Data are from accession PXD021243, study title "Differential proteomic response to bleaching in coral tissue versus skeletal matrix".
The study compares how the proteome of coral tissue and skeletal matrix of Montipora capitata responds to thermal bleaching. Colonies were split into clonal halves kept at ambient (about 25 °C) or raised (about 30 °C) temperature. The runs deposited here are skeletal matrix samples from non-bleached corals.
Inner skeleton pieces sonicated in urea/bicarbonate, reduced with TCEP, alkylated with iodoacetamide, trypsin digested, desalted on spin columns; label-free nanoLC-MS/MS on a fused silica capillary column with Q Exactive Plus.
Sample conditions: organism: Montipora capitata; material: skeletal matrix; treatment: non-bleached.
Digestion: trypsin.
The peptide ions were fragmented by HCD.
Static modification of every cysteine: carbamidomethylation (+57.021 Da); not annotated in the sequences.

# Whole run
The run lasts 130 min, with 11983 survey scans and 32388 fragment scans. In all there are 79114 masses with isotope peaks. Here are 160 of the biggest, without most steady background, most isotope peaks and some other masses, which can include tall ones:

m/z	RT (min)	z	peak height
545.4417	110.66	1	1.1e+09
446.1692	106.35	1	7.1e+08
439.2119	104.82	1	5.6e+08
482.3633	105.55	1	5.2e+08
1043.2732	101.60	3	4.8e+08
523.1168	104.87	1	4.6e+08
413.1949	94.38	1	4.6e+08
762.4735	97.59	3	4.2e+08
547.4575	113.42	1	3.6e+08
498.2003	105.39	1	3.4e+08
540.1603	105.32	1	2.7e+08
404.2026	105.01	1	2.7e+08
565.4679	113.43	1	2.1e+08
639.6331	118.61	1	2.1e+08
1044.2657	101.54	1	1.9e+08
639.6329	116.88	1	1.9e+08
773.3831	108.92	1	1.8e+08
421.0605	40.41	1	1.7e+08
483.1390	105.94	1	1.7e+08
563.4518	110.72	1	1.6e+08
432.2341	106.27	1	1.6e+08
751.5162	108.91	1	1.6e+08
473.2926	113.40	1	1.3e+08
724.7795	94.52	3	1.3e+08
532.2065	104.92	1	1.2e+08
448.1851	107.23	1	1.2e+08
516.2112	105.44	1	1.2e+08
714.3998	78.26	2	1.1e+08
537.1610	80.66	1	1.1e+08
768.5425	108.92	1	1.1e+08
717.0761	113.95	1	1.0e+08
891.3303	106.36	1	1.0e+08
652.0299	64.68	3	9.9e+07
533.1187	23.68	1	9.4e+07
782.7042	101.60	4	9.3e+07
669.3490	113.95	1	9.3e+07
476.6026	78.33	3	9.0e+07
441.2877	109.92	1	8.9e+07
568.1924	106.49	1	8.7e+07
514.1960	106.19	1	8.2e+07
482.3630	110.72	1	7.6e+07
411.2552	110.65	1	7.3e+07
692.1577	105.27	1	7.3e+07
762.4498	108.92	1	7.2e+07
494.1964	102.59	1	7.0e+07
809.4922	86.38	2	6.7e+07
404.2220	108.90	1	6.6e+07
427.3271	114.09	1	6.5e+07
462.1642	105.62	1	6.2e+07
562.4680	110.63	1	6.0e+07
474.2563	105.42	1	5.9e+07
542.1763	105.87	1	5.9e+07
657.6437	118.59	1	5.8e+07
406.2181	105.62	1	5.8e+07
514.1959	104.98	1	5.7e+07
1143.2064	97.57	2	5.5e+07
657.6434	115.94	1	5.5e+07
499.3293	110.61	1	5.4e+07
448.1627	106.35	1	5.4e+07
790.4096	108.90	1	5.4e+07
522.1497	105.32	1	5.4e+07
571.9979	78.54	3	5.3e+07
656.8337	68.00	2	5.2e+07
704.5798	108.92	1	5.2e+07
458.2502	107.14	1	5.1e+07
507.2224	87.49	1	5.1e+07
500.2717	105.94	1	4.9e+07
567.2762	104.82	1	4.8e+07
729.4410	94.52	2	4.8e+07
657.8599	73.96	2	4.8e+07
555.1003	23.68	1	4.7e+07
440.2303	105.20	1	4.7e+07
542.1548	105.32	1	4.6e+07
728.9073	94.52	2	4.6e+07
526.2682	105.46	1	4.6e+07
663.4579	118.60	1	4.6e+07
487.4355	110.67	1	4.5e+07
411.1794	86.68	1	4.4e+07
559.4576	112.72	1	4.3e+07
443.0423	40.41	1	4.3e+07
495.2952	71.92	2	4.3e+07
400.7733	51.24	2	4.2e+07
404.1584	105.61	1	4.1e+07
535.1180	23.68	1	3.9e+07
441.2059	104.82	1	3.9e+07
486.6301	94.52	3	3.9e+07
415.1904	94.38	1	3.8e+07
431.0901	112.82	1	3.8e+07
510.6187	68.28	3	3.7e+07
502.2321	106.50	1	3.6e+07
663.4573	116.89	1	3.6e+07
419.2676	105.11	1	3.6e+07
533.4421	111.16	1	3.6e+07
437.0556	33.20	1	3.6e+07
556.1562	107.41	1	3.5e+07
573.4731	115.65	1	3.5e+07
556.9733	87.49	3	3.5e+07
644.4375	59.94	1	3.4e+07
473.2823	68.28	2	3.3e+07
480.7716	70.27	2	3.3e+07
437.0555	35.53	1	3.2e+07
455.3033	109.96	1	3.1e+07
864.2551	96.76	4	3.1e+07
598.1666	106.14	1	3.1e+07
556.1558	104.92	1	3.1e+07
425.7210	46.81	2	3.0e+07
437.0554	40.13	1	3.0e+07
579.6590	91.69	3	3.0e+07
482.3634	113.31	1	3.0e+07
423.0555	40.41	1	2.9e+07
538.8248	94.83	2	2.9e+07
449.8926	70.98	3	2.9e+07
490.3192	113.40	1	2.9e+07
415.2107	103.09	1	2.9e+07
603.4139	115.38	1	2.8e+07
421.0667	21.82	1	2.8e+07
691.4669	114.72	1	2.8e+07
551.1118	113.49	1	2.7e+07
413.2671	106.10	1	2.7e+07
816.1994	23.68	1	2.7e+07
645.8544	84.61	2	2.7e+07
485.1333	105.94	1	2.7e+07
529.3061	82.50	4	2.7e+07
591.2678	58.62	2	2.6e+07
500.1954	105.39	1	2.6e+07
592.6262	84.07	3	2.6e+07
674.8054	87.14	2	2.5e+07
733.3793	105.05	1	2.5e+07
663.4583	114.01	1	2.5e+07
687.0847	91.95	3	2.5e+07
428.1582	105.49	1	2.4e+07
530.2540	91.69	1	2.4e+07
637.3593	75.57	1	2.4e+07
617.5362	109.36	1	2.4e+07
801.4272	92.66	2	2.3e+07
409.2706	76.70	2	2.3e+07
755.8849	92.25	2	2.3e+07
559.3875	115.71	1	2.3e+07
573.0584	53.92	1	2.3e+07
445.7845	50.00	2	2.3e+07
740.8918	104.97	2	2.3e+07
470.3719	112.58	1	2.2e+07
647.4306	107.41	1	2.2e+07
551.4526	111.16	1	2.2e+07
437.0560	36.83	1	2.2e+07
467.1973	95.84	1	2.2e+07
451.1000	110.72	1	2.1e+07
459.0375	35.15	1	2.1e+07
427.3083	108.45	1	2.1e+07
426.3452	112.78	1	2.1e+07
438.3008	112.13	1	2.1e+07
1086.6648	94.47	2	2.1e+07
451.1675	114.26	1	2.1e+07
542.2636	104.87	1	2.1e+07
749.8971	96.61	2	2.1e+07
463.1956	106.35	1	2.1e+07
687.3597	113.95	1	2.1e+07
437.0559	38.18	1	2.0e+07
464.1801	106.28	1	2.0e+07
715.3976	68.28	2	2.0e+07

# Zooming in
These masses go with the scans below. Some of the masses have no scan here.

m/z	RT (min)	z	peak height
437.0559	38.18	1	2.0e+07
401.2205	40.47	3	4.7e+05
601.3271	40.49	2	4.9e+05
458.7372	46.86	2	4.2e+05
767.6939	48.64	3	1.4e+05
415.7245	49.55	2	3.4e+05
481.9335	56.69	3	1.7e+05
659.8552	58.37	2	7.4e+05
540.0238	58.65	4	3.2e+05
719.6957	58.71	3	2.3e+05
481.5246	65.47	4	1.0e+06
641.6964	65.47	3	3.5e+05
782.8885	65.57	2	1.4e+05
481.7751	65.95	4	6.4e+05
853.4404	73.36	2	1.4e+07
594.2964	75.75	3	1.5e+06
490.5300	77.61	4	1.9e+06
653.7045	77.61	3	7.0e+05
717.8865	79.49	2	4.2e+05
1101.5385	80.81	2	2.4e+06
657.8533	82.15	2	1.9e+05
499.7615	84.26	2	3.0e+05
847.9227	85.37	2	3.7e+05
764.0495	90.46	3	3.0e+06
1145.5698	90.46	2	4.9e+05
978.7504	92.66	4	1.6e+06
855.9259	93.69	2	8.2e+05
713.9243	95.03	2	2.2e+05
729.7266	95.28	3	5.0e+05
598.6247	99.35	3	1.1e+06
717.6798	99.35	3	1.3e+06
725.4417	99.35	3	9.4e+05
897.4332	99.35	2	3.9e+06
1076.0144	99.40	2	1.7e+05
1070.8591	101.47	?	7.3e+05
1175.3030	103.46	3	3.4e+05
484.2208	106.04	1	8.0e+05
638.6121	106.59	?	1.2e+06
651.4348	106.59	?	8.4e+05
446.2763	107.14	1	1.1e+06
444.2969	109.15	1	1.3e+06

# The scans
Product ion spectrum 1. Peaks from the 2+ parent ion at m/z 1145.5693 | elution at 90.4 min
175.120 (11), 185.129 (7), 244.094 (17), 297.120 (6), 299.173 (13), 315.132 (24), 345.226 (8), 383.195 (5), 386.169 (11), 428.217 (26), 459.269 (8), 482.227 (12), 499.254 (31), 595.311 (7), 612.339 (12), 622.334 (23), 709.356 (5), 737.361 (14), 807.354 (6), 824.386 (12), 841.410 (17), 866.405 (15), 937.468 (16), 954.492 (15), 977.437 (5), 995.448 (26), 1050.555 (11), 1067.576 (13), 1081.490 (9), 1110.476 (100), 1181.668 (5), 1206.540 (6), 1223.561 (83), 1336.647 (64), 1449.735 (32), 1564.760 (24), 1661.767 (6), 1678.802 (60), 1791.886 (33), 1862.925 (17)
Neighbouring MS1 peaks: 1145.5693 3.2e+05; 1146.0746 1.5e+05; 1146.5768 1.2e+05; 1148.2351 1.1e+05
First choice: AINEALNDLLIDEEDYNGLR, 0.99
Fragment matches: 175.120 -> y1, 185.129 -> b2, 244.094 -> internal NE, 297.120 -> internal NEA-H2O, 299.173 -> b3, 315.132 -> internal NEA, 345.226 -> y3, 428.217 -> b4, 459.269 -> y4, 482.227 -> b5-NH3, 499.254 -> b5, 595.311 -> b6-NH3, 612.339 -> b6, 622.334 -> y5, 709.356 -> b7-NH3, 737.361 -> y6, 824.386 -> b8-NH3, 841.410 -> b8, 866.405 -> y7, 937.468 -> b9-NH3, 954.492 -> b9, 977.437 -> y8-H2O, 995.448 -> y8, 1050.555 -> b10-NH3, 1067.576 -> b10, 1110.476 -> y9, 1206.540 -> y10-NH3, 1223.561 -> y10, 1336.647 -> y11, 1449.735 -> y12, 1564.760 -> y13, 1661.767 -> y14-NH3, 1678.802 -> y14, 1791.886 -> y15, 1862.925 -> y16

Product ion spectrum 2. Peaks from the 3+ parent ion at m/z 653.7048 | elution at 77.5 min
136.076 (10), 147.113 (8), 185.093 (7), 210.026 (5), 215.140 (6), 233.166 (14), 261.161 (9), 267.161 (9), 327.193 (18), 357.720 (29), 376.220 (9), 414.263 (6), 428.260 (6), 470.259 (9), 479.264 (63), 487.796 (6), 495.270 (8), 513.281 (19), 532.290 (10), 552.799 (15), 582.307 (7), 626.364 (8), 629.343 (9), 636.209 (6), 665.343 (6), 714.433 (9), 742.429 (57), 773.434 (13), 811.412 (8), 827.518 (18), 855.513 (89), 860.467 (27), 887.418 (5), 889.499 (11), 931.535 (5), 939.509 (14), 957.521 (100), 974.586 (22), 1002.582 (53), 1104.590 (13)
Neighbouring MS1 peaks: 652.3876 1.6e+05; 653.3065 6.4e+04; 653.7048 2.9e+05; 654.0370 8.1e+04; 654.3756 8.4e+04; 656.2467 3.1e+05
First choice: FIRDPILFPSFIHTQK, 0.99
Fragment matches: 147.113 -> y1, 185.093 -> internal PS, 233.166 -> a2, 261.161 -> b2, 376.220 -> y3, 428.260 -> b7 2+, 470.259 -> y8-H2O 2+, 479.264 -> y8 2+, 495.270 -> y4-H2O, 513.281 -> y4, 532.290 -> b4, 552.799 -> y9 2+, 582.307 -> internal PSFIH, 626.364 -> y5, 629.343 -> b5, 714.433 -> a6, 742.429 -> b6, 773.434 -> y6, 827.518 -> a7, 855.513 -> b7, 860.467 -> y7, 939.509 -> y8-H2O, 957.521 -> y8, 974.586 -> a8, 1002.582 -> b8, 1104.590 -> y9

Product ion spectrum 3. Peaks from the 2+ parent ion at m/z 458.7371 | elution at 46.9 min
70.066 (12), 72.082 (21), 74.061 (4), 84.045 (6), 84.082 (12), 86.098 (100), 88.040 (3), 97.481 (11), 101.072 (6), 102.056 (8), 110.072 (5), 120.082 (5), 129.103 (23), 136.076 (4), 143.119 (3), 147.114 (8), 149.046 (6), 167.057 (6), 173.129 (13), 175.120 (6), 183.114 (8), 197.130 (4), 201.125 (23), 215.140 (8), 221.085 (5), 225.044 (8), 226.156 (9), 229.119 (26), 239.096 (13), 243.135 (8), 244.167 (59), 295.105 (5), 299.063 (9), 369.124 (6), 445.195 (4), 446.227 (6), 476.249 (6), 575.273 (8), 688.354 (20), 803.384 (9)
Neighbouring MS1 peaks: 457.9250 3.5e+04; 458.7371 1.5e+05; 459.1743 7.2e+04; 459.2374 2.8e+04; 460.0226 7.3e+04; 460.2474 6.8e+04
First choice: LDLESDPK, 0.99
Fragment matches: 70.066 -> imm(P), 84.045 -> imm(E-H2O), 84.082 -> imm(K-NH3), 86.098 -> imm(L/I), 88.040 -> imm(D), 102.056 -> imm(E), 129.103 -> y1-H2O, 147.114 -> y1, 201.125 -> a2, 215.140 -> internal LE-CO, 226.156 -> y2-H2O, 229.119 -> b2, 243.135 -> internal LE, 244.167 -> y2, 445.195 -> internal DLES, 446.227 -> y4, 575.273 -> y5, 688.354 -> y6, 803.384 -> y7

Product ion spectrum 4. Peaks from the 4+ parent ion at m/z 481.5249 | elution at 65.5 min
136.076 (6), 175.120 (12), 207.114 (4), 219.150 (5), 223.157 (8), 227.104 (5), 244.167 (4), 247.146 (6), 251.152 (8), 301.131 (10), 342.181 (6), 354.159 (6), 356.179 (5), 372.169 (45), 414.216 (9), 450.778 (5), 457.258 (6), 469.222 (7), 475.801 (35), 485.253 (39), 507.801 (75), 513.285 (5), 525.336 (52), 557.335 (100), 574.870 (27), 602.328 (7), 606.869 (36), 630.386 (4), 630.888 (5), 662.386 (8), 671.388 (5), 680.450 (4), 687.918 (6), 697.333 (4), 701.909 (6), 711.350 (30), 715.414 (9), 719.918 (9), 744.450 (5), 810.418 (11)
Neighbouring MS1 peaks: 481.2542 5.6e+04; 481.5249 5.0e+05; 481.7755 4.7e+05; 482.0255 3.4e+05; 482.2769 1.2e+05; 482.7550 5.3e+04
First choice: GYHIPELVNRPM[Oxidation]LVLR, 0.90
Fragment matches: 136.076 -> imm(Y), 175.120 -> y1, 414.216 -> internal YHI, 450.778 -> y7 2+, 475.801 -> y8-CH4SO 2+, 507.801 -> y8 2+, 525.336 -> y9-CH4SO 2+, 557.335 -> y9 2+, 680.450 -> y6-CH4SO, 697.333 -> b6, 744.450 -> y6, 810.418 -> b7

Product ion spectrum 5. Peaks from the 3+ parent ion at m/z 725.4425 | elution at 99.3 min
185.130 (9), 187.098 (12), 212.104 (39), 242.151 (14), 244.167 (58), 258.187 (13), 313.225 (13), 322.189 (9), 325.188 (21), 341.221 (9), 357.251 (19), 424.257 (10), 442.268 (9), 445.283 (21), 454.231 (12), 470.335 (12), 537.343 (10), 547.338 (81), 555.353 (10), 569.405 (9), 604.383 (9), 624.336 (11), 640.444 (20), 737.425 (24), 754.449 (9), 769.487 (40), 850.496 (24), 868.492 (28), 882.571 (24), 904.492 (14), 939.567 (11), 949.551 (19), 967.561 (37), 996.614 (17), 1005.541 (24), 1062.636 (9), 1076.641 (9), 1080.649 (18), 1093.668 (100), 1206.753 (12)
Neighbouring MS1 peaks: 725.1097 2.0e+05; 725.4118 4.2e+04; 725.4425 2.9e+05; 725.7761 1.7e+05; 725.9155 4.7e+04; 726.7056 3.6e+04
First choice: no reliable match

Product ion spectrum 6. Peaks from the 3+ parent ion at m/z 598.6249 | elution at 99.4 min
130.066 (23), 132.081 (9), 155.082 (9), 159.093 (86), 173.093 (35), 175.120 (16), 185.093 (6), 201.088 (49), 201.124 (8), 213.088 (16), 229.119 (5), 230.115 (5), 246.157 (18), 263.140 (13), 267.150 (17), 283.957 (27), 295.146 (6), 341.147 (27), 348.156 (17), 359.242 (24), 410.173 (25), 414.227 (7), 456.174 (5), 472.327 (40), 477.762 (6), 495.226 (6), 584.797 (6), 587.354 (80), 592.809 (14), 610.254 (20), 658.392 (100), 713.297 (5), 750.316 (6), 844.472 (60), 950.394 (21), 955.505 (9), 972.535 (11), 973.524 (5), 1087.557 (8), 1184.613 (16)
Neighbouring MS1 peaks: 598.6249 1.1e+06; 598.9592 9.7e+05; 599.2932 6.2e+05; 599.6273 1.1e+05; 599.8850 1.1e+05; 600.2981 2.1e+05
First choice: AEFFN[Deamidated]PDQWADLLAR, 0.90
Fragment matches: 159.093 -> imm(W), 173.093 -> a2, 175.120 -> y1, 185.093 -> internal N[Deamidated]P-CO, 201.088 -> b2, 201.124 -> internal DL-CO, 213.088 -> internal N[Deamidated]P, 229.119 -> internal DL, 246.157 -> y2, 267.150 -> internal FF-CO, 295.146 -> internal FF, 341.147 -> internal PDQ, 348.156 -> b3, 359.242 -> y3, 410.173 -> internal FFN[Deamidated], 414.227 -> y7-NH3 2+, 456.174 -> internal N[Deamidated]PDQ, 472.327 -> y4, 477.762 -> y8-H2O 2+, 495.226 -> b4, 587.354 -> y5, 592.809 -> y10 2+, 610.254 -> b5, 658.392 -> y6, 713.297 -> internal PDQWAD, 844.472 -> y7, 950.394 -> b8, 955.505 -> y8-NH3, 972.535 -> y8, 1087.557 -> y9, 1184.613 -> y10

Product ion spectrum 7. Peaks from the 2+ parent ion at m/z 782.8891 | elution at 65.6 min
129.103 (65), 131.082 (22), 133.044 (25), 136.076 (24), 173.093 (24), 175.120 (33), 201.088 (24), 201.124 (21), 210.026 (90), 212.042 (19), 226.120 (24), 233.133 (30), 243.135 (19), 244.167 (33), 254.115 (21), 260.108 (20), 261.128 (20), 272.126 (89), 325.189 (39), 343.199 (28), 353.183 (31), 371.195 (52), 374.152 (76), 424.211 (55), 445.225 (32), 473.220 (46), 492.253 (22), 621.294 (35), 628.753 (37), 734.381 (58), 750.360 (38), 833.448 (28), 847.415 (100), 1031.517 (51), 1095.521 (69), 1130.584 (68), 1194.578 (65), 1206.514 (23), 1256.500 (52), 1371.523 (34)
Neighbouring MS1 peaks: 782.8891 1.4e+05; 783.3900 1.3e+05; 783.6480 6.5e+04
First choice: EAAVVDM[Oxidation]VLETM[Oxidation]PK, 0.99
Fragment matches: 129.103 -> y1-H2O, 173.093 -> a2, 201.088 -> b2, 244.167 -> y2, 254.115 -> b3-H2O, 272.126 -> b3, 343.199 -> a4, 353.183 -> b4-H2O, 371.195 -> b4, 492.253 -> y4, 621.294 -> y5, 734.381 -> y6, 833.448 -> y7, 1031.517 -> y9-CH4SO, 1095.521 -> y9, 1130.584 -> y10-CH4SO, 1194.578 -> y10

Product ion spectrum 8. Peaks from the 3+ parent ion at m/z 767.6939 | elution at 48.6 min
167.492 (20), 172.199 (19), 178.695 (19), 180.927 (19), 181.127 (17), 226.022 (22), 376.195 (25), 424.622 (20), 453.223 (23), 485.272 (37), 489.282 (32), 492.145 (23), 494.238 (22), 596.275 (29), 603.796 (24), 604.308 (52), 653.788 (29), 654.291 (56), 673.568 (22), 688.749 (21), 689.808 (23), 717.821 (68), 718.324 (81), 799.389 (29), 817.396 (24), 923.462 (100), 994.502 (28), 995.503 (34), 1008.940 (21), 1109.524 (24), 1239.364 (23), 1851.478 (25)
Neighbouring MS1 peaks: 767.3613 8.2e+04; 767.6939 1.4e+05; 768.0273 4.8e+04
First choice: GIHGEHSVSTGEDAGVYDISNR at M+1, 0.90
Fragment matches: 376.195 -> y3, 453.223 -> y8-H2O 2+, 489.282 -> y4, 494.238 -> b5, 596.275 -> b12 2+, 604.308 -> y5, 653.788 -> b13 2+, 654.291 -> b13 2+ M+1, 689.808 -> y13-H2O 2+, 717.821 -> b15 2+, 718.324 -> b7, 799.389 -> b8-H2O, 817.396 -> b8, 923.462 -> y8, 994.502 -> y9, 995.503 -> y9 M+1, 1109.524 -> y10

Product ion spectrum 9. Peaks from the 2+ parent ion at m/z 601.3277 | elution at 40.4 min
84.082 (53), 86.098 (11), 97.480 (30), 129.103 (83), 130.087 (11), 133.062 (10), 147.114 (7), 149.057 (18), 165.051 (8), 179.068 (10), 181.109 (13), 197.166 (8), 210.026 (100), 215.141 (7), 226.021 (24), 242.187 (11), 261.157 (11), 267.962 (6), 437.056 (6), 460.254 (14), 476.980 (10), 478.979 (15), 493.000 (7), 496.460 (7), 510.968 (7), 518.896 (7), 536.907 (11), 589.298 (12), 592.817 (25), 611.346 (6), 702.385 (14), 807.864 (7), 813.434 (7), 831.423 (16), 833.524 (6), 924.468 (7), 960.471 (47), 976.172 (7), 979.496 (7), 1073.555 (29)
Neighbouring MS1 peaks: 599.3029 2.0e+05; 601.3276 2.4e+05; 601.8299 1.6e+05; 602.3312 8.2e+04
First choice: KLEELEAQGGK, 0.99
Fragment matches: 84.082 -> imm(K-NH3), 86.098 -> imm(L/I), 129.103 -> y1-H2O, 130.087 -> y1-NH3, 147.114 -> y1, 242.187 -> b2, 261.157 -> y3, 460.254 -> y5, 589.298 -> y6, 592.817 -> parent-NH3 2+, 702.385 -> y7, 813.434 -> b7, 831.423 -> y8, 924.468 -> b8-NH3, 960.471 -> y9, 1073.555 -> y10

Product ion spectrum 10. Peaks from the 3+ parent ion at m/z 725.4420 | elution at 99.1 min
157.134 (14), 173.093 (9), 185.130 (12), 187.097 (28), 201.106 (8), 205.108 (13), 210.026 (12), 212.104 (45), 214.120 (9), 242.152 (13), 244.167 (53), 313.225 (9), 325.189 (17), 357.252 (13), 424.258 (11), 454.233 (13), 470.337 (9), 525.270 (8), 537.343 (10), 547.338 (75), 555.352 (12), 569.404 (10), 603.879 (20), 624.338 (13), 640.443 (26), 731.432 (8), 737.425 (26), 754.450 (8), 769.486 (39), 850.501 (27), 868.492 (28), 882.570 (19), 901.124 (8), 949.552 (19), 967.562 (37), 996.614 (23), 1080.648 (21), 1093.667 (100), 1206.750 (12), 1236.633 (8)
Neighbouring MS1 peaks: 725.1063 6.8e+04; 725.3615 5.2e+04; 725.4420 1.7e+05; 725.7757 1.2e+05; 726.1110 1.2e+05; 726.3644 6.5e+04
First choice: no confident match

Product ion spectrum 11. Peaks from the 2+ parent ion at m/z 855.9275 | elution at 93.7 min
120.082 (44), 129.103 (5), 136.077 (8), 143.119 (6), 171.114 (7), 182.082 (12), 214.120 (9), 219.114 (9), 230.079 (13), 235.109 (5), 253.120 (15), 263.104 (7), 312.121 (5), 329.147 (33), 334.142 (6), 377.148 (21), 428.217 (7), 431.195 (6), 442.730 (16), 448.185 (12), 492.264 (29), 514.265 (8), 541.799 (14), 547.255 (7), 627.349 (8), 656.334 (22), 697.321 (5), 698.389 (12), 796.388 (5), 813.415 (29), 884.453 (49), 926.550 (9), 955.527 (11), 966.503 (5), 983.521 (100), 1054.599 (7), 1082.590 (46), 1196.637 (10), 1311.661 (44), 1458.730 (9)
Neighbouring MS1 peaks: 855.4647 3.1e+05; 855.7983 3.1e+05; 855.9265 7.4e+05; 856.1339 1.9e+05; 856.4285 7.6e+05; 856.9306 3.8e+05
First choice: RLEDLADAVVNDFAY, 0.99
Fragment matches: 120.082 -> imm(F), 136.077 -> imm(Y), 143.119 -> internal AV-CO, 171.114 -> internal AV, 182.082 -> y1, 214.120 -> internal VN, 219.114 -> internal FA, 230.079 -> internal ND, 235.109 -> y2-H2O, 253.120 -> y2, 263.104 -> internal DF, 329.147 -> internal VND, 334.142 -> internal DFA, 377.148 -> internal NDF, 428.217 -> internal VVND, 442.730 -> b8 2+, 448.185 -> internal NDFA, 492.264 -> b9 2+, 514.265 -> b4, 541.799 -> b10 2+, 627.349 -> b5, 656.334 -> b12 2+, 698.389 -> b6, 796.388 -> b7-NH3, 813.415 -> b7, 884.453 -> b8, 955.527 -> a9, 966.503 -> b9-NH3, 983.521 -> b9, 1054.599 -> a10, 1082.590 -> b10, 1196.637 -> b11, 1311.661 -> b12, 1458.730 -> b13

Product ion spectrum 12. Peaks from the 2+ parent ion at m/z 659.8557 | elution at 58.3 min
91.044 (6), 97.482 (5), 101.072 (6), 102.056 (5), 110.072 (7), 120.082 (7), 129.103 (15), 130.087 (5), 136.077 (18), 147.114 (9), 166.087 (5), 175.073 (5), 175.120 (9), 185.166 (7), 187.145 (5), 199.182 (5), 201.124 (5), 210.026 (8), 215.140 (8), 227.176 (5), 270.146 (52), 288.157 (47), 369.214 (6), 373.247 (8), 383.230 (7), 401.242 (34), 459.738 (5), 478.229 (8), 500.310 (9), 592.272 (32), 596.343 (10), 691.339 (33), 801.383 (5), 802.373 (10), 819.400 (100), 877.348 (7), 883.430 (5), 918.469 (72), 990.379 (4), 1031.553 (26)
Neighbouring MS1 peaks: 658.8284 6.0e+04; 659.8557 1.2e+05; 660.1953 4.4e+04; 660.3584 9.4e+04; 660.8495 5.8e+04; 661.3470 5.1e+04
First choice: SSLLVQVNSSER, 0.99
Fragment matches: 101.072 -> imm(Q), 102.056 -> imm(E), 175.073 -> b2, 175.120 -> y1, 199.182 -> internal LL-CO, 201.124 -> internal SL, 227.176 -> internal LL, 270.146 -> b3-H2O, 288.157 -> b3, 373.247 -> a4, 383.230 -> b4-H2O, 401.242 -> b4, 459.738 -> y8 2+, 478.229 -> y4, 500.310 -> b5, 592.272 -> y5, 691.339 -> y6, 801.383 -> y7-H2O, 802.373 -> y7-NH3, 819.400 -> y7, 918.469 -> y8, 1031.553 -> y9

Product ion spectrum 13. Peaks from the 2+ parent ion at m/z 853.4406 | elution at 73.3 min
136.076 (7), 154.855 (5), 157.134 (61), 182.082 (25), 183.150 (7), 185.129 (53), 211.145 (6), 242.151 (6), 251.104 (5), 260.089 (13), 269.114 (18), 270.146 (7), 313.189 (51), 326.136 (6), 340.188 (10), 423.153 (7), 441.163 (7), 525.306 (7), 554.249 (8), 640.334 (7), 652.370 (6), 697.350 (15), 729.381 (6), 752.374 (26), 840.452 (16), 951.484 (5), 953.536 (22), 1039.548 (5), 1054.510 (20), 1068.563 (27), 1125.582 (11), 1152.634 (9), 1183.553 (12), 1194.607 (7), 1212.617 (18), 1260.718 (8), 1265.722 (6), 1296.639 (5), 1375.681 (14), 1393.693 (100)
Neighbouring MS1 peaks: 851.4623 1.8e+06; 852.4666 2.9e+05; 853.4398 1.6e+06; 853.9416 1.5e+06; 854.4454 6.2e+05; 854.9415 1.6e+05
First choice: AIQPLEGKDSILDGSY, 0.99
Fragment matches: 136.076 -> imm(Y), 157.134 -> a2, 182.082 -> y1, 183.150 -> internal PL-CO, 185.129 -> b2, 211.145 -> internal PL, 242.151 -> internal IQ, 251.104 -> y2-H2O, 260.089 -> internal DGS, 269.114 -> y2, 313.189 -> b3, 326.136 -> y3, 340.188 -> internal PLE, 423.153 -> y4-H2O, 441.163 -> y4, 525.306 -> internal PLEGK, 554.249 -> y5, 640.334 -> internal PLEGKD, 652.370 -> b6, 697.350 -> y13 2+, 752.374 -> y14-H2O 2+, 1039.548 -> b10, 1054.510 -> y10, 1152.634 -> b11, 1183.553 -> y11, 1265.722 -> b12, 1296.639 -> y12, 1375.681 -> y13-H2O, 1393.693 -> y13

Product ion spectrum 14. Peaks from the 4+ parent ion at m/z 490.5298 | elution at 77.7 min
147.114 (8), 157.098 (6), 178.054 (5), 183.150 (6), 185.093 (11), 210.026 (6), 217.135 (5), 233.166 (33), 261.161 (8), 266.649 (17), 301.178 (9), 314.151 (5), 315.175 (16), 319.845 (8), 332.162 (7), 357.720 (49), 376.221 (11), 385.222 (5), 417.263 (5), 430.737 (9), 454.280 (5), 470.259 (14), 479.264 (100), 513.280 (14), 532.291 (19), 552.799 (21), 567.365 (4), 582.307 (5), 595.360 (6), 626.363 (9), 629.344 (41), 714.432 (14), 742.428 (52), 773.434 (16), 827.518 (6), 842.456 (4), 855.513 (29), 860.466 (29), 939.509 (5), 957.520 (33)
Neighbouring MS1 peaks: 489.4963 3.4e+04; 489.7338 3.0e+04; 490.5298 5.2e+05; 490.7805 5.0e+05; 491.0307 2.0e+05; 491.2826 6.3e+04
Same neutral mass as scan 2, at another charge and at about the same time. The peaks in common include scan 2's y3, y4, y5, y6, y7, y8, y8 2+ and y9 2+.
First choice: FIRDPILFPSFIHTQK, 0.99
Fragment matches: 147.114 -> y1, 157.098 -> internal PS-CO, 185.093 -> internal PS, 233.166 -> a2, 261.161 -> b2, 266.649 -> b4 2+, 314.151 -> internal FPS-H2O, 315.175 -> b5 2+, 319.845 -> y8 3+, 332.162 -> internal FPS, 376.221 -> y3, 385.222 -> internal IRD, 417.263 -> b3, 430.737 -> y7 2+, 470.259 -> y8-H2O 2+, 479.264 -> y8 2+, 513.280 -> y4, 532.291 -> b4, 552.799 -> y9 2+, 582.307 -> internal PSFIH, 626.363 -> y5, 629.344 -> b5, 714.432 -> a6, 742.428 -> b6, 773.434 -> y6, 827.518 -> a7, 842.456 -> y7-H2O, 855.513 -> b7, 860.466 -> y7, 939.509 -> y8-H2O, 957.520 -> y8

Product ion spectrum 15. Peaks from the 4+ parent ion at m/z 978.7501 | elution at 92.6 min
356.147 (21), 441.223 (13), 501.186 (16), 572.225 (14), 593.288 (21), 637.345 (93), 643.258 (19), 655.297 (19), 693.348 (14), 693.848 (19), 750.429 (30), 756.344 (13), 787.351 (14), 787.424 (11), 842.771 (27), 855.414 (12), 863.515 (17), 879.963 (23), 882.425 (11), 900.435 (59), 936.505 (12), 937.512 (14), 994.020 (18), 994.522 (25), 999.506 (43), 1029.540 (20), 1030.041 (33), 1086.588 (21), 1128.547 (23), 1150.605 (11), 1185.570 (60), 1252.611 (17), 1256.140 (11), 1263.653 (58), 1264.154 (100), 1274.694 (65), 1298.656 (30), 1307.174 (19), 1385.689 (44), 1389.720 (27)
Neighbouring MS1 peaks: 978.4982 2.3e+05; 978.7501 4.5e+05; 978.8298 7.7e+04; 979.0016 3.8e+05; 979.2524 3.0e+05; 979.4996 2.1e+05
First choice: FLNNSYFAYHLDEKPTVNIIFKEEDPPKCLNR, 0.35; anything else, 0.65
Fragment matches: 693.348 -> y11 2+, 693.848 -> y11 2+ M+1, 787.424 -> y6, 879.963 -> y14 2+, 999.506 -> y8, 1128.547 -> y9, 1264.154 -> b21 2+, 1385.689 -> y11

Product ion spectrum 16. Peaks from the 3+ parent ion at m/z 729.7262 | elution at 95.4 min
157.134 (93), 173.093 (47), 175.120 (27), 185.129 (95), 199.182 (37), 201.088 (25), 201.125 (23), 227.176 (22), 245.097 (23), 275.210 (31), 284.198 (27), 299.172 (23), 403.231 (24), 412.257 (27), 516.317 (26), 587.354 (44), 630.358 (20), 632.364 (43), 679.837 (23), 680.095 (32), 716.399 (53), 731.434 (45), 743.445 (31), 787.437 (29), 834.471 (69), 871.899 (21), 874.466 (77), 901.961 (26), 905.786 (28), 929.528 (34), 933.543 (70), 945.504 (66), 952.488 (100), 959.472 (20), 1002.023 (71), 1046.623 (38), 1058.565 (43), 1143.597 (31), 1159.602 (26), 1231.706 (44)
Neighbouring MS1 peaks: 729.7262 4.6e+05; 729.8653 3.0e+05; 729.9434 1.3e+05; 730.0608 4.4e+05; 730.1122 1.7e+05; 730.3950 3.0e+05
First choice: ALVTSDELAKDVASAEALLDR, 0.99
Fragment matches: 157.134 -> a2, 173.093 -> internal AE-CO, 175.120 -> y1, 185.129 -> b2, 199.182 -> internal LL-CO, 201.088 -> internal AE, 201.125 -> internal VT, 227.176 -> internal LL, 284.198 -> b3, 403.231 -> y3, 516.317 -> y4, 587.354 -> y5, 716.399 -> y6, 787.437 -> y7, 874.466 -> y8, 901.961 -> y17 2+, 945.504 -> y9, 952.488 -> y18 2+, 1002.023 -> y19 2+, 1058.565 -> y20 2+, 1143.597 -> b11, 1159.602 -> y11

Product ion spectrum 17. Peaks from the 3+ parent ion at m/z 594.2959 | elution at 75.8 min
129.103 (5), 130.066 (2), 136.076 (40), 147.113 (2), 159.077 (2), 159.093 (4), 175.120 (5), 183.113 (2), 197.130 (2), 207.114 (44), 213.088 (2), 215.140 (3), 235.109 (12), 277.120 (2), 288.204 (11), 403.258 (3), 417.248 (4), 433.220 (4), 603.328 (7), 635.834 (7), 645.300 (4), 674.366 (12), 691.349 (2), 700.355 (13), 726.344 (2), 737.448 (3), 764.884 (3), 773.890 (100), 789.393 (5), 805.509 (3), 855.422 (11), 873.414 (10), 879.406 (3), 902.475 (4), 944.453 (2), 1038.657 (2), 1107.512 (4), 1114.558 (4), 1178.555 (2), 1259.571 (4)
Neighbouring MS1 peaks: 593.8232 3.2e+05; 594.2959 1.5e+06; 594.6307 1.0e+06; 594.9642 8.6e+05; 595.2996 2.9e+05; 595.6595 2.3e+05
First choice: AYFERPDIDAWELR, 0.99
Fragment matches: 136.076 -> imm(Y), 159.093 -> imm(W), 175.120 -> y1, 207.114 -> a2, 213.088 -> internal PD, 235.109 -> b2, 277.120 -> internal FE, 288.204 -> y2, 417.248 -> y3, 433.220 -> internal FER, 603.328 -> y4, 635.834 -> y10 2+, 674.366 -> y5, 691.349 -> y11-H2O 2+, 700.355 -> y11 2+, 764.884 -> y12-H2O 2+, 773.890 -> y12 2+, 789.393 -> y6, 855.422 -> y13 2+, 879.406 -> b7, 902.475 -> y7, 1107.512 -> b9, 1114.558 -> y9, 1178.555 -> b10

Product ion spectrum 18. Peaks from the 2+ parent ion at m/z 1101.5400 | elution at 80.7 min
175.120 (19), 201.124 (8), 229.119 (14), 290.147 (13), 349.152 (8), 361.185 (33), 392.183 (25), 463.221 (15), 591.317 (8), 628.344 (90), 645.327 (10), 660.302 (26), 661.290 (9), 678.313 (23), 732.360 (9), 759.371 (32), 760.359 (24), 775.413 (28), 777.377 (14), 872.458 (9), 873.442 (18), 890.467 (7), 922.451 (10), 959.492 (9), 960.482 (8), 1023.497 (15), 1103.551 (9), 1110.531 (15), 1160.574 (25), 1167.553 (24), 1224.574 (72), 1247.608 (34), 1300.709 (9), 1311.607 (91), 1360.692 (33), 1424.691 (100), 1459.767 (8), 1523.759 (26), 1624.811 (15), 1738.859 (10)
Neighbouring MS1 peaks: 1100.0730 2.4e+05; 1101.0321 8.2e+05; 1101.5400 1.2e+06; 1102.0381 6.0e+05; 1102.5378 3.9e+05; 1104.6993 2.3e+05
First choice: DLYANTVLSGGSTM[Oxidation]FPGIADR at M+1, 0.85; anything else, 0.15
Fragment matches: 175.120 -> y1, 201.124 -> a2, 229.119 -> b2, 290.147 -> y2, 349.152 -> internal YAN, 361.185 -> y3, 392.183 -> b3, 463.221 -> b4, 628.344 -> y6, 660.302 -> b6-H2O, 661.290 -> b6-NH3, 678.313 -> b6, 759.371 -> b7-H2O, 760.359 -> b7-NH3, 775.413 -> y7, 777.377 -> b7, 872.458 -> b8-H2O, 873.442 -> b8-NH3, 890.467 -> b8, 922.451 -> y8, 959.492 -> b9-H2O, 1023.497 -> y9, 1103.551 -> y11-CH4SO, 1110.531 -> y10, 1160.574 -> b12-H2O, 1167.553 -> y11, 1224.574 -> y12, 1247.608 -> y13-CH4SO, 1311.607 -> y13, 1360.692 -> y14-CH4SO, 1424.691 -> y14, 1459.767 -> y15-CH4SO, 1523.759 -> y15, 1624.811 -> y16, 1738.859 -> y17

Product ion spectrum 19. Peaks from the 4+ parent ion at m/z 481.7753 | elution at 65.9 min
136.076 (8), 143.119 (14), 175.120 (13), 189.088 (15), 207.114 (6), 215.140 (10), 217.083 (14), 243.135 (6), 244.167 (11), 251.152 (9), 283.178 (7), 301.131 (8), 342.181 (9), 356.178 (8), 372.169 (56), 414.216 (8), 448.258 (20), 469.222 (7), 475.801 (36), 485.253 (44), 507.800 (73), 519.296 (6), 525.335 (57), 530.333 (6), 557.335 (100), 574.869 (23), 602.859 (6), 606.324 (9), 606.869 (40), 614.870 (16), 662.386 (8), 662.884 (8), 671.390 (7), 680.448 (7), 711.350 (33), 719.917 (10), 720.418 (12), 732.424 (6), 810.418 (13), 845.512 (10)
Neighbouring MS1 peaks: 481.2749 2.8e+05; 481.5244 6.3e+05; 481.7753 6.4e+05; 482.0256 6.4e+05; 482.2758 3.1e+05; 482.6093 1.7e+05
First choice: GYHIPELVNRPM[Oxidation]LVLR at M+1, 0.30; anything else, 0.70
Fragment matches: 136.076 -> imm(Y), 175.120 -> y1, 414.216 -> internal YHI, 475.801 -> y8-CH4SO 2+, 507.800 -> y8 2+, 525.335 -> y9-CH4SO 2+, 557.335 -> y9 2+, 680.448 -> y6-CH4SO, 810.418 -> b7

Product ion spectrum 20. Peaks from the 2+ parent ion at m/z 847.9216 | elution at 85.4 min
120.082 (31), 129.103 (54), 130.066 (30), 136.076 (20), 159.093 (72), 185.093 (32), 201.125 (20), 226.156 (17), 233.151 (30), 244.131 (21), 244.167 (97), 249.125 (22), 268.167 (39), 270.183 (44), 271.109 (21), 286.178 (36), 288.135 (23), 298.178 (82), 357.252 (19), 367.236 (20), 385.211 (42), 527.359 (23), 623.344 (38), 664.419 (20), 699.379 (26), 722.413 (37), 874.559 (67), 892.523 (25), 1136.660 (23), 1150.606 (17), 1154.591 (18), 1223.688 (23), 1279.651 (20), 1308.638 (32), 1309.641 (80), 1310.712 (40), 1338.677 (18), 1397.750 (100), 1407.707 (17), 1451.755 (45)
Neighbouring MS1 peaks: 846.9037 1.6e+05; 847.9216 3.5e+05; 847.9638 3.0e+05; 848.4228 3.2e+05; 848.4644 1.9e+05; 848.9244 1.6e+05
First choice: WTQEEEGIVDKFTL, 0.99
Fragment matches: 120.082 -> imm(F), 159.093 -> imm(W), 233.151 -> y2, 270.183 -> internal GIV, 288.135 -> b2, 385.211 -> internal GIVD, 623.344 -> y5, 722.413 -> y6, 892.523 -> y8, 1150.606 -> y10, 1279.651 -> y11, 1407.707 -> y12

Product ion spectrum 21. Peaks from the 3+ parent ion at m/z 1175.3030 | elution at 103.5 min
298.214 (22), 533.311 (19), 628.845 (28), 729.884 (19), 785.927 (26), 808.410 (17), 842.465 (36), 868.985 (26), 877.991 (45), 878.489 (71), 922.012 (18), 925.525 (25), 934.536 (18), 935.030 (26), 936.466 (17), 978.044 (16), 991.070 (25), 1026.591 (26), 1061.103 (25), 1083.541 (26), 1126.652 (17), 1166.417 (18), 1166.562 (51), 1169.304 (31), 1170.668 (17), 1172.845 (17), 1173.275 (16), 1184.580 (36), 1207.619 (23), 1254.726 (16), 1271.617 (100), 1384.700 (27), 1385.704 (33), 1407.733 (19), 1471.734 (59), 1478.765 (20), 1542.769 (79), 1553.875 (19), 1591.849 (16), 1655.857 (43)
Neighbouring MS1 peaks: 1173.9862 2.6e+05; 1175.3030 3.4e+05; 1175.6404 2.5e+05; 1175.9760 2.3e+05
First choice: IIAPPERKYSVWIGGSILASLSTFQQM[Oxidation]WISK at M+1, 0.90
Fragment matches: 298.214 -> b3, 533.311 -> y4, 808.410 -> y6, 868.985 -> b16-H2O 2+, 877.991 -> b16 2+, 878.489 -> b16 2+ M+1, 925.525 -> b17-H2O 2+, 934.536 -> b17 2+, 935.030 -> b17 2+ M+1, 936.466 -> y7, 991.070 -> b18 2+, 1026.591 -> b19 2+, 1061.103 -> b20-H2O 2+, 1083.541 -> y8, 1126.652 -> b21 2+, 1169.304 -> parent-NH3 3+, 1184.580 -> y9, 1207.619 -> y10-CH4SO, 1254.726 -> b11, 1271.617 -> y10, 1384.700 -> y11, 1385.704 -> y11 M+1, 1407.733 -> y12-CH4SO, 1471.734 -> y12, 1478.765 -> y13-CH4SO, 1542.769 -> y13, 1591.849 -> y14-CH4SO, 1655.857 -> y14

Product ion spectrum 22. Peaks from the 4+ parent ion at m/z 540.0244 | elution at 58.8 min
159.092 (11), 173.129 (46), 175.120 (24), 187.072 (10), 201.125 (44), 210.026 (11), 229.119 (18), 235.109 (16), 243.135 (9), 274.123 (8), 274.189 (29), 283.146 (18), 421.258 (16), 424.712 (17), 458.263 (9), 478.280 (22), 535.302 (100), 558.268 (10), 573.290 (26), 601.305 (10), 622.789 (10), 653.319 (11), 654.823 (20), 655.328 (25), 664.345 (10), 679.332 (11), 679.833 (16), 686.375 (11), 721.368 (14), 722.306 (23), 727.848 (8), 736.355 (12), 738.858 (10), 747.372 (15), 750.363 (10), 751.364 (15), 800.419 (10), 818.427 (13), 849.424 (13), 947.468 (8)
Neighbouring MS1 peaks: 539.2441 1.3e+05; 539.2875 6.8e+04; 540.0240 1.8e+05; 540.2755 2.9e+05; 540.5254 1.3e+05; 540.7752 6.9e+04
First choice: SLKEDLNLEHEQGEGGFVR, 0.99
Fragment matches: 173.129 -> a2, 175.120 -> y1, 187.072 -> internal GE, 201.125 -> b2, 229.119 -> internal DL, 243.135 -> internal LE, 274.189 -> y2, 421.258 -> y3, 458.263 -> b4, 478.280 -> y4, 535.302 -> y5, 558.268 -> y10 2+, 573.290 -> b5, 622.789 -> y11 2+, 654.823 -> b11 2+, 655.328 -> b11 2+ M+1, 664.345 -> y6, 679.332 -> y12 2+, 679.833 -> y12 2+ M+1, 686.375 -> b6, 721.368 -> y7, 736.355 -> y13 2+, 738.858 -> b13-NH3 2+, 747.372 -> b13 2+, 800.419 -> b7, 849.424 -> y8

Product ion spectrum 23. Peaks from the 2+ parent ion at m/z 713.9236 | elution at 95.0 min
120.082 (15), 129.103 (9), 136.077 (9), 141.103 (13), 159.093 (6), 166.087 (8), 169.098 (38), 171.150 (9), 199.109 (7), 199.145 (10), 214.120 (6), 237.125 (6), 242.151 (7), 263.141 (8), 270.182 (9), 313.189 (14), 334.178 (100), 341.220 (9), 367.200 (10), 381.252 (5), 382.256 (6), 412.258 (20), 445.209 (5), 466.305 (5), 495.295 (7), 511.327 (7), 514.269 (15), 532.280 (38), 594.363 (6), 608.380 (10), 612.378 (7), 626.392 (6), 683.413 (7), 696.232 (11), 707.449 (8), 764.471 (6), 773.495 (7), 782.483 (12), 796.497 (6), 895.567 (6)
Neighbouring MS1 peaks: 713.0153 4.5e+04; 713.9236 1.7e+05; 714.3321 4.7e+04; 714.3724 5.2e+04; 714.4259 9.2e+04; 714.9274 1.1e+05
First choice: VVAAAVTLGIPTPAF, 0.99
Fragment matches: 120.082 -> imm(F), 141.103 -> internal PA-CO, 166.087 -> y1, 169.098 -> internal PA, 171.150 -> a2, 199.109 -> internal PT, 199.145 -> b2, 214.120 -> internal AAA, 237.125 -> y2, 242.151 -> internal VAA, 270.182 -> b3, 313.189 -> internal VAAA, 334.178 -> y3, 341.220 -> b4, 367.200 -> internal PTPA, 381.252 -> internal LGIP, 412.258 -> b5, 511.327 -> b6, 514.269 -> y5-H2O, 532.280 -> y5, 594.363 -> b7-H2O, 612.378 -> b7, 707.449 -> b8-H2O, 764.471 -> b9-H2O, 782.483 -> b9, 895.567 -> b10

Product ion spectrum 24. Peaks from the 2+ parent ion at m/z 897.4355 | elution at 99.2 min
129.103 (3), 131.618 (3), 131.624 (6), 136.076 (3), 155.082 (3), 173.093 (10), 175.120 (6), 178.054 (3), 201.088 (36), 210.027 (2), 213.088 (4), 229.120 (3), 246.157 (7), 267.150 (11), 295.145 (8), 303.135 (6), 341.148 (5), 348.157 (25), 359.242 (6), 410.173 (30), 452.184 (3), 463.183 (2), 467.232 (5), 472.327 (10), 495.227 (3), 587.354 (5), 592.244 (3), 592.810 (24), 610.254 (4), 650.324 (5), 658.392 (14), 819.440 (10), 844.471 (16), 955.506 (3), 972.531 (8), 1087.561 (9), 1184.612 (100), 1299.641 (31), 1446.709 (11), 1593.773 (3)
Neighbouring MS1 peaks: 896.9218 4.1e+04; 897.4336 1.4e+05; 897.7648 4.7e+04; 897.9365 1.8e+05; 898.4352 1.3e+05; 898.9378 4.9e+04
Same neutral mass as scan 6, at another charge and at about the same time. Recurring here: scan 6's y4, y5, y6, y7, y8, y9, y10 and y10 2+.
First choice: AEFFN[Deamidated]PDQWADLLAR, 0.99
Fragment matches: 173.093 -> a2, 175.120 -> y1, 201.088 -> b2, 213.088 -> internal N[Deamidated]P, 229.120 -> internal DL, 246.157 -> y2, 267.150 -> internal FF-CO, 295.145 -> internal FF, 341.148 -> internal PDQ, 348.157 -> b3, 359.242 -> y3, 410.173 -> internal FFN[Deamidated], 467.232 -> a4, 472.327 -> y4, 495.227 -> b4, 587.354 -> y5, 592.244 -> b5-H2O, 592.810 -> y10 2+, 610.254 -> b5, 650.324 -> y11 2+, 658.392 -> y6, 844.471 -> y7, 955.506 -> y8-NH3, 972.531 -> y8, 1087.561 -> y9, 1184.612 -> y10, 1299.641 -> y11, 1446.709 -> y12, 1593.773 -> y13

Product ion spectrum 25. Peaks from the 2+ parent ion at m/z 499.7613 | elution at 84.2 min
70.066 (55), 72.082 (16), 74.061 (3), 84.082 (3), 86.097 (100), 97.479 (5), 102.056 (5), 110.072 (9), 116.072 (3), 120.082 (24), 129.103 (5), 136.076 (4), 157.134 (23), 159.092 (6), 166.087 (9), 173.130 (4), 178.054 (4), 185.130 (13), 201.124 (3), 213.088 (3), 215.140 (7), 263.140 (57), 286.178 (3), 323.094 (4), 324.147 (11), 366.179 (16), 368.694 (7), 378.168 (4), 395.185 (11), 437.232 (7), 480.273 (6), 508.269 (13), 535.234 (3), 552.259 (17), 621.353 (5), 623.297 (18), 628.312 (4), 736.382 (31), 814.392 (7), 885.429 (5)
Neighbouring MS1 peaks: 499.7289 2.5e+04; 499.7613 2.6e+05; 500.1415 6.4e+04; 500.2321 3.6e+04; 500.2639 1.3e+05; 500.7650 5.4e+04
First choice: IAWHIDPF, 0.99
Fragment matches: 70.066 -> imm(P), 86.097 -> imm(L/I), 110.072 -> imm(H), 120.082 -> imm(F), 157.134 -> a2, 159.092 -> imm(W), 166.087 -> y1, 185.130 -> b2, 213.088 -> internal DP, 263.140 -> y2, 324.147 -> internal WH, 366.179 -> internal HID, 368.694 -> b6 2+, 378.168 -> y3, 395.185 -> internal AWH, 437.232 -> internal WHI, 480.273 -> a4, 508.269 -> b4, 552.259 -> internal WHID, 621.353 -> b5, 628.312 -> y5, 736.382 -> b6, 814.392 -> y6, 885.429 -> y7

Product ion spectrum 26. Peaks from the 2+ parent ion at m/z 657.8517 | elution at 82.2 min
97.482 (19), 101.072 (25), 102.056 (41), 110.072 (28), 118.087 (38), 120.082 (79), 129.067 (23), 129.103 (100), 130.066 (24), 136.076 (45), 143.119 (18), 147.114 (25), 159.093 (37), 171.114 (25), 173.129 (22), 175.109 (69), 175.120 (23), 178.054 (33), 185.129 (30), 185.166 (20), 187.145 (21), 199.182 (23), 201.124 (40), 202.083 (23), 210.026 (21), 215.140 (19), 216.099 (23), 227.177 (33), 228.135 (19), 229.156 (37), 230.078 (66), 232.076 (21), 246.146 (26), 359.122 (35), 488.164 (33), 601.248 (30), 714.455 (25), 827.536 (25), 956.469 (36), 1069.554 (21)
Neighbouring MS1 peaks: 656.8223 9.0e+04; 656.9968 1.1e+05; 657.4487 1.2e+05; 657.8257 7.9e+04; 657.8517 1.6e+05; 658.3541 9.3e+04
First choice: NDEELNKLLAGV, 0.99
Fragment matches: 102.056 -> imm(E), 118.087 -> y1, 175.109 -> y2, 202.083 -> a2, 228.135 -> y3-H2O, 230.078 -> b2, 246.146 -> y3, 359.122 -> b3, 488.164 -> b4, 601.248 -> b5, 714.455 -> y7, 827.536 -> y8, 956.469 -> b8, 1069.554 -> b9

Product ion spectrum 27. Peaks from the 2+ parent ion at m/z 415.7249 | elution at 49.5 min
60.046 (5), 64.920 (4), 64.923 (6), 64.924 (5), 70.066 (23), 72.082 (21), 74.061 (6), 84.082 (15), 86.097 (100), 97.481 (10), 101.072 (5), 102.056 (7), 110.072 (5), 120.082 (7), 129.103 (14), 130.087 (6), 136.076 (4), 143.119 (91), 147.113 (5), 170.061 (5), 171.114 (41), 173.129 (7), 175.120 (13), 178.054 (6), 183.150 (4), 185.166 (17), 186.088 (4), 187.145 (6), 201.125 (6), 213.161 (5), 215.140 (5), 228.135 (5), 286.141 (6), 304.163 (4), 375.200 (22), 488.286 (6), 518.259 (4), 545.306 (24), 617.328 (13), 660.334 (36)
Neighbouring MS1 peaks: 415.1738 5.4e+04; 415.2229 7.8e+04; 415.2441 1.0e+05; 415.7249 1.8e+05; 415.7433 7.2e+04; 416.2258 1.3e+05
First choice: GLDGLAER, 0.99
Fragment matches: 86.097 -> imm(L/I), 102.056 -> imm(E), 143.119 -> a2, 171.114 -> b2, 175.120 -> y1, 286.141 -> b3, 304.163 -> y2, 375.200 -> y3, 488.286 -> y4, 545.306 -> y5, 660.334 -> y6

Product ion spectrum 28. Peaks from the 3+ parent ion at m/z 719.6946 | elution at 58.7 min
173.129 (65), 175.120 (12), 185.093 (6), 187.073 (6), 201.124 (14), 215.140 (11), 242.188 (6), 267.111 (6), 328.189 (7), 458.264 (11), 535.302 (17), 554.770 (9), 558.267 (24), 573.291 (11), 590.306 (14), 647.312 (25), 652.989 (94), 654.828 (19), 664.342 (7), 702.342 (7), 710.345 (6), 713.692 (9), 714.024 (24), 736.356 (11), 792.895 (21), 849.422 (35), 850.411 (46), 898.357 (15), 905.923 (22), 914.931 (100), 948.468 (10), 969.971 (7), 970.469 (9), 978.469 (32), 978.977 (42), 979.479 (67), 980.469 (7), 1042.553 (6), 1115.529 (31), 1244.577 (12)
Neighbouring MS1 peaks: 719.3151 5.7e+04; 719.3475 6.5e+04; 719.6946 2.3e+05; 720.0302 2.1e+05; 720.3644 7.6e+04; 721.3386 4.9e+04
Same neutral mass as scan 22, in a different charge state and at about the same time. Shared peaks include that scan's b5, b11 2+, y1, y5, y6, y8, y10 2+ and y13 2+.
First choice: SLKEDLNLEHEQGEGGFVR, 0.99
Fragment matches: 173.129 -> a2, 175.120 -> y1, 187.073 -> internal GE, 201.124 -> b2, 242.188 -> internal LK, 267.111 -> internal EH, 458.264 -> b4, 535.302 -> y5, 558.267 -> y10 2+, 573.291 -> b5, 590.306 -> b10 2+, 647.312 -> y6-NH3, 652.989 -> y17 3+, 654.828 -> b11 2+, 664.342 -> y6, 710.345 -> b12-NH3 2+, 713.692 -> parent-H2O 3+, 714.024 -> parent-NH3 3+, 736.356 -> y13 2+, 792.895 -> y14 2+, 849.422 -> y8, 850.411 -> y15 2+, 905.923 -> y16-H2O 2+, 914.931 -> y16 2+, 969.971 -> y17-H2O 2+, 970.469 -> y17-NH3 2+, 978.469 -> y9, 978.977 -> y17 2+, 979.479 -> y17 2+ M+1, 1042.553 -> b9, 1115.529 -> y10, 1244.577 -> y11

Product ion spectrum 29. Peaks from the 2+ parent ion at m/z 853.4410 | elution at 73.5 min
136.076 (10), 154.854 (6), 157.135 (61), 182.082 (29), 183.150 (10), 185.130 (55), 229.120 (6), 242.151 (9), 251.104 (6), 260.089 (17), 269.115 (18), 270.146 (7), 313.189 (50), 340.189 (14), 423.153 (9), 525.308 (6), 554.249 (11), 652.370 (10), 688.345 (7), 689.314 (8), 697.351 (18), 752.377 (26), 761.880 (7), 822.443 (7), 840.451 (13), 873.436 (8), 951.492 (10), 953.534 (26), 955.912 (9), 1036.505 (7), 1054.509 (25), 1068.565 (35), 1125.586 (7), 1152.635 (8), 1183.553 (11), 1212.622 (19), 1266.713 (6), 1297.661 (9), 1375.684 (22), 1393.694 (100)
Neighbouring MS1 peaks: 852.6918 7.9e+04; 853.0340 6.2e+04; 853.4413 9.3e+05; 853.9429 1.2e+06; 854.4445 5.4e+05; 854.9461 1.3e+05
The same precursor as scan 13 and at about the same time. Recurring here: that scan's b11, y1, y2, y5, y10, y11, y13 and y13 2+.
First choice: AIQPLEGKDSILDGSY, 0.90
Fragment matches: 136.076 -> imm(Y), 157.135 -> a2, 182.082 -> y1, 185.130 -> b2, 229.120 -> internal LD, 242.151 -> internal IQ, 251.104 -> y2-H2O, 260.089 -> internal DGS, 269.115 -> y2, 313.189 -> b3, 340.189 -> internal PLE, 423.153 -> y4-H2O, 525.308 -> internal PLEGK, 554.249 -> y5, 652.370 -> b6, 688.345 -> y13-H2O 2+, 697.351 -> y13 2+, 752.377 -> y14-H2O 2+, 1036.505 -> y10-H2O, 1054.509 -> y10, 1152.635 -> b11, 1183.553 -> y11, 1375.684 -> y13-H2O, 1393.694 -> y13

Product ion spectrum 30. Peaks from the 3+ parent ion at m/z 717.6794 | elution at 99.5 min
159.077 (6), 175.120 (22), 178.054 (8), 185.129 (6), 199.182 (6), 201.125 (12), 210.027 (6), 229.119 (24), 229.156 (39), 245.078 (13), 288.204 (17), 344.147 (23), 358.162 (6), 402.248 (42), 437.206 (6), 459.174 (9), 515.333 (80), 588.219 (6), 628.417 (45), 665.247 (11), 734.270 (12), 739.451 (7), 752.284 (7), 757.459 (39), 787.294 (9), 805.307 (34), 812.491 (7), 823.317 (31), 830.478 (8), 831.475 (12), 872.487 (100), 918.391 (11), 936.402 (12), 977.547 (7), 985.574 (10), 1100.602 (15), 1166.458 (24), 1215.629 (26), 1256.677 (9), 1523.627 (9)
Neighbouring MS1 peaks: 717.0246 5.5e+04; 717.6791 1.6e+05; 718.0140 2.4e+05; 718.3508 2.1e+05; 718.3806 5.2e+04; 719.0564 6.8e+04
First choice: M[Oxidation]GTTEESAIDDLDEILNIR, 0.99
Fragment matches: 159.077 -> internal GT, 175.120 -> y1, 185.129 -> internal AI, 201.125 -> internal ID-CO, 229.119 -> internal ID, 245.078 -> internal DE, 288.204 -> y2, 344.147 -> internal IDD, 358.162 -> internal LDE, 402.248 -> y3, 459.174 -> internal DDLD, 515.333 -> y4, 628.417 -> y5, 665.247 -> b6, 734.270 -> b7-H2O, 739.451 -> y6-H2O, 752.284 -> b7, 757.459 -> y6, 805.307 -> b8-H2O, 823.317 -> b8, 872.487 -> y7, 918.391 -> b9-H2O, 936.402 -> b9, 985.574 -> y8, 1100.602 -> y9, 1166.458 -> b11, 1215.629 -> y10

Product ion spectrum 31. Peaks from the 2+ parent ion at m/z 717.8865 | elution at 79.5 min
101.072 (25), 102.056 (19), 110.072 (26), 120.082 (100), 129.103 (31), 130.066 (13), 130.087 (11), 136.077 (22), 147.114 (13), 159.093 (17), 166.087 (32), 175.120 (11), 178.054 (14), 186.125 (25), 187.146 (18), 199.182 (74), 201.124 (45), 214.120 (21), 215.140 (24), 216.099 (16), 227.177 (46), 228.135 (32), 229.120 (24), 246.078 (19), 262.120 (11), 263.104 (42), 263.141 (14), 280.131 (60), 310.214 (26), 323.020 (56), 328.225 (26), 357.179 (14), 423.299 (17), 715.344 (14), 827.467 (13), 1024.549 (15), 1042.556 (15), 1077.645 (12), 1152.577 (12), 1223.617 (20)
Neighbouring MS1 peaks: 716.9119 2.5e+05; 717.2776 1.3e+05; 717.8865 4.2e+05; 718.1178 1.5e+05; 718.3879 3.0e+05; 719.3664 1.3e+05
First choice: IITISGNQSQINF, 0.99
Fragment matches: 101.072 -> imm(Q), 120.082 -> imm(F), 166.087 -> y1, 187.146 -> internal IT-CO, 199.182 -> a2, 201.124 -> internal IS, 215.140 -> internal IT, 216.099 -> internal QS, 227.177 -> b2, 228.135 -> internal IN, 262.120 -> y2-H2O, 263.104 -> y2-NH3, 280.131 -> y2, 310.214 -> b3-H2O, 328.225 -> b3, 423.299 -> b4-H2O, 827.467 -> b8, 1024.549 -> b10-H2O, 1042.556 -> b10

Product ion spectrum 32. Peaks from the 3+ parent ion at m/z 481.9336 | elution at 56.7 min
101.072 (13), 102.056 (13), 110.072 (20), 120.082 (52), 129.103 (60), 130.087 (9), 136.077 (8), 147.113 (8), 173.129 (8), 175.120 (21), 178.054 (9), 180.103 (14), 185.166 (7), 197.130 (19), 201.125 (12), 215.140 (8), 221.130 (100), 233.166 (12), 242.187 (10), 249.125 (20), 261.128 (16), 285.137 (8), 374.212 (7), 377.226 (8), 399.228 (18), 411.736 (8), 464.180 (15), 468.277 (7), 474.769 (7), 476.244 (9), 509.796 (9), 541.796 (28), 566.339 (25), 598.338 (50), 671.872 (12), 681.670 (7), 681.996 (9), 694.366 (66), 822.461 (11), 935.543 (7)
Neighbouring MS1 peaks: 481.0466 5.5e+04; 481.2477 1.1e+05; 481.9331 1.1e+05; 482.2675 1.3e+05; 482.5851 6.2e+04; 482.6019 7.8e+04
First choice: TFLM[Oxidation]LKPDAVHR, 0.99
Fragment matches: 110.072 -> imm(H), 120.082 -> imm(F), 175.120 -> y1, 221.130 -> a2, 242.187 -> internal LK, 249.125 -> b2, 261.128 -> internal LM[Oxidation], 374.212 -> internal LM[Oxidation]L, 399.228 -> y10 3+, 411.736 -> y7 2+, 468.277 -> y8 2+, 509.796 -> y9-CH4SO 2+, 541.796 -> y9 2+, 566.339 -> y10-CH4SO 2+, 598.338 -> y10 2+, 671.872 -> y11 2+, 694.366 -> y6, 822.461 -> y7, 935.543 -> y8

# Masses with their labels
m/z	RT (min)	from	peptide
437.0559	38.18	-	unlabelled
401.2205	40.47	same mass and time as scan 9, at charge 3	KLEELEAQGGK
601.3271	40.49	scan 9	KLEELEAQGGK
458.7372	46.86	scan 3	LDLESDPK
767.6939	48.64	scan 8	GIHGEHSVSTGEDAGVYDISNR at M+1
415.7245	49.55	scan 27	GLDGLAER
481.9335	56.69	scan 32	TFLM[Oxidation]LKPDAVHR
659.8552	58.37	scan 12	SSLLVQVNSSER
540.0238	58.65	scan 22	SLKEDLNLEHEQGEGGFVR
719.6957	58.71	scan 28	SLKEDLNLEHEQGEGGFVR
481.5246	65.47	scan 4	GYHIPELVNRPM[Oxidation]LVLR
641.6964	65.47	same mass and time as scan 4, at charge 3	GYHIPELVNRPM[Oxidation]LVLR
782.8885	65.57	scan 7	EAAVVDM[Oxidation]VLETM[Oxidation]PK
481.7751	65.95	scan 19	GYHIPELVNRPM[Oxidation]LVLR at M+1 (only a guess)
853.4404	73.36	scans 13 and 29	AIQPLEGKDSILDGSY
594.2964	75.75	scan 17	AYFERPDIDAWELR
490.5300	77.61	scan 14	FIRDPILFPSFIHTQK
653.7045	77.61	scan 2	FIRDPILFPSFIHTQK
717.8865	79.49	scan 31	IITISGNQSQINF
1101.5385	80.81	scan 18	DLYANTVLSGGSTM[Oxidation]FPGIADR at M+1
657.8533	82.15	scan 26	NDEELNKLLAGV
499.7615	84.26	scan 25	IAWHIDPF
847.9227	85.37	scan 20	WTQEEEGIVDKFTL
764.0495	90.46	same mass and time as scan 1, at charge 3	AINEALNDLLIDEEDYNGLR
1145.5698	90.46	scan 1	AINEALNDLLIDEEDYNGLR
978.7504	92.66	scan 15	FLNNSYFAYHLDEKPTVNIIFKEEDPPKCLNR (only a guess)
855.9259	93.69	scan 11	RLEDLADAVVNDFAY
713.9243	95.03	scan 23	VVAAAVTLGIPTPAF
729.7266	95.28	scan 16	ALVTSDELAKDVASAEALLDR
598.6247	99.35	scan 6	AEFFN[Deamidated]PDQWADLLAR
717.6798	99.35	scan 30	M[Oxidation]GTTEESAIDDLDEILNIR
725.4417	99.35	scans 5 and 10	unlabelled
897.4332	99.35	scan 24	AEFFN[Deamidated]PDQWADLLAR
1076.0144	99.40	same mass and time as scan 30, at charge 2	M[Oxidation]GTTEESAIDDLDEILNIR
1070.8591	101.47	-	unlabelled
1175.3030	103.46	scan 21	IIAPPERKYSVWIGGSILASLSTFQQM[Oxidation]WISK at M+1
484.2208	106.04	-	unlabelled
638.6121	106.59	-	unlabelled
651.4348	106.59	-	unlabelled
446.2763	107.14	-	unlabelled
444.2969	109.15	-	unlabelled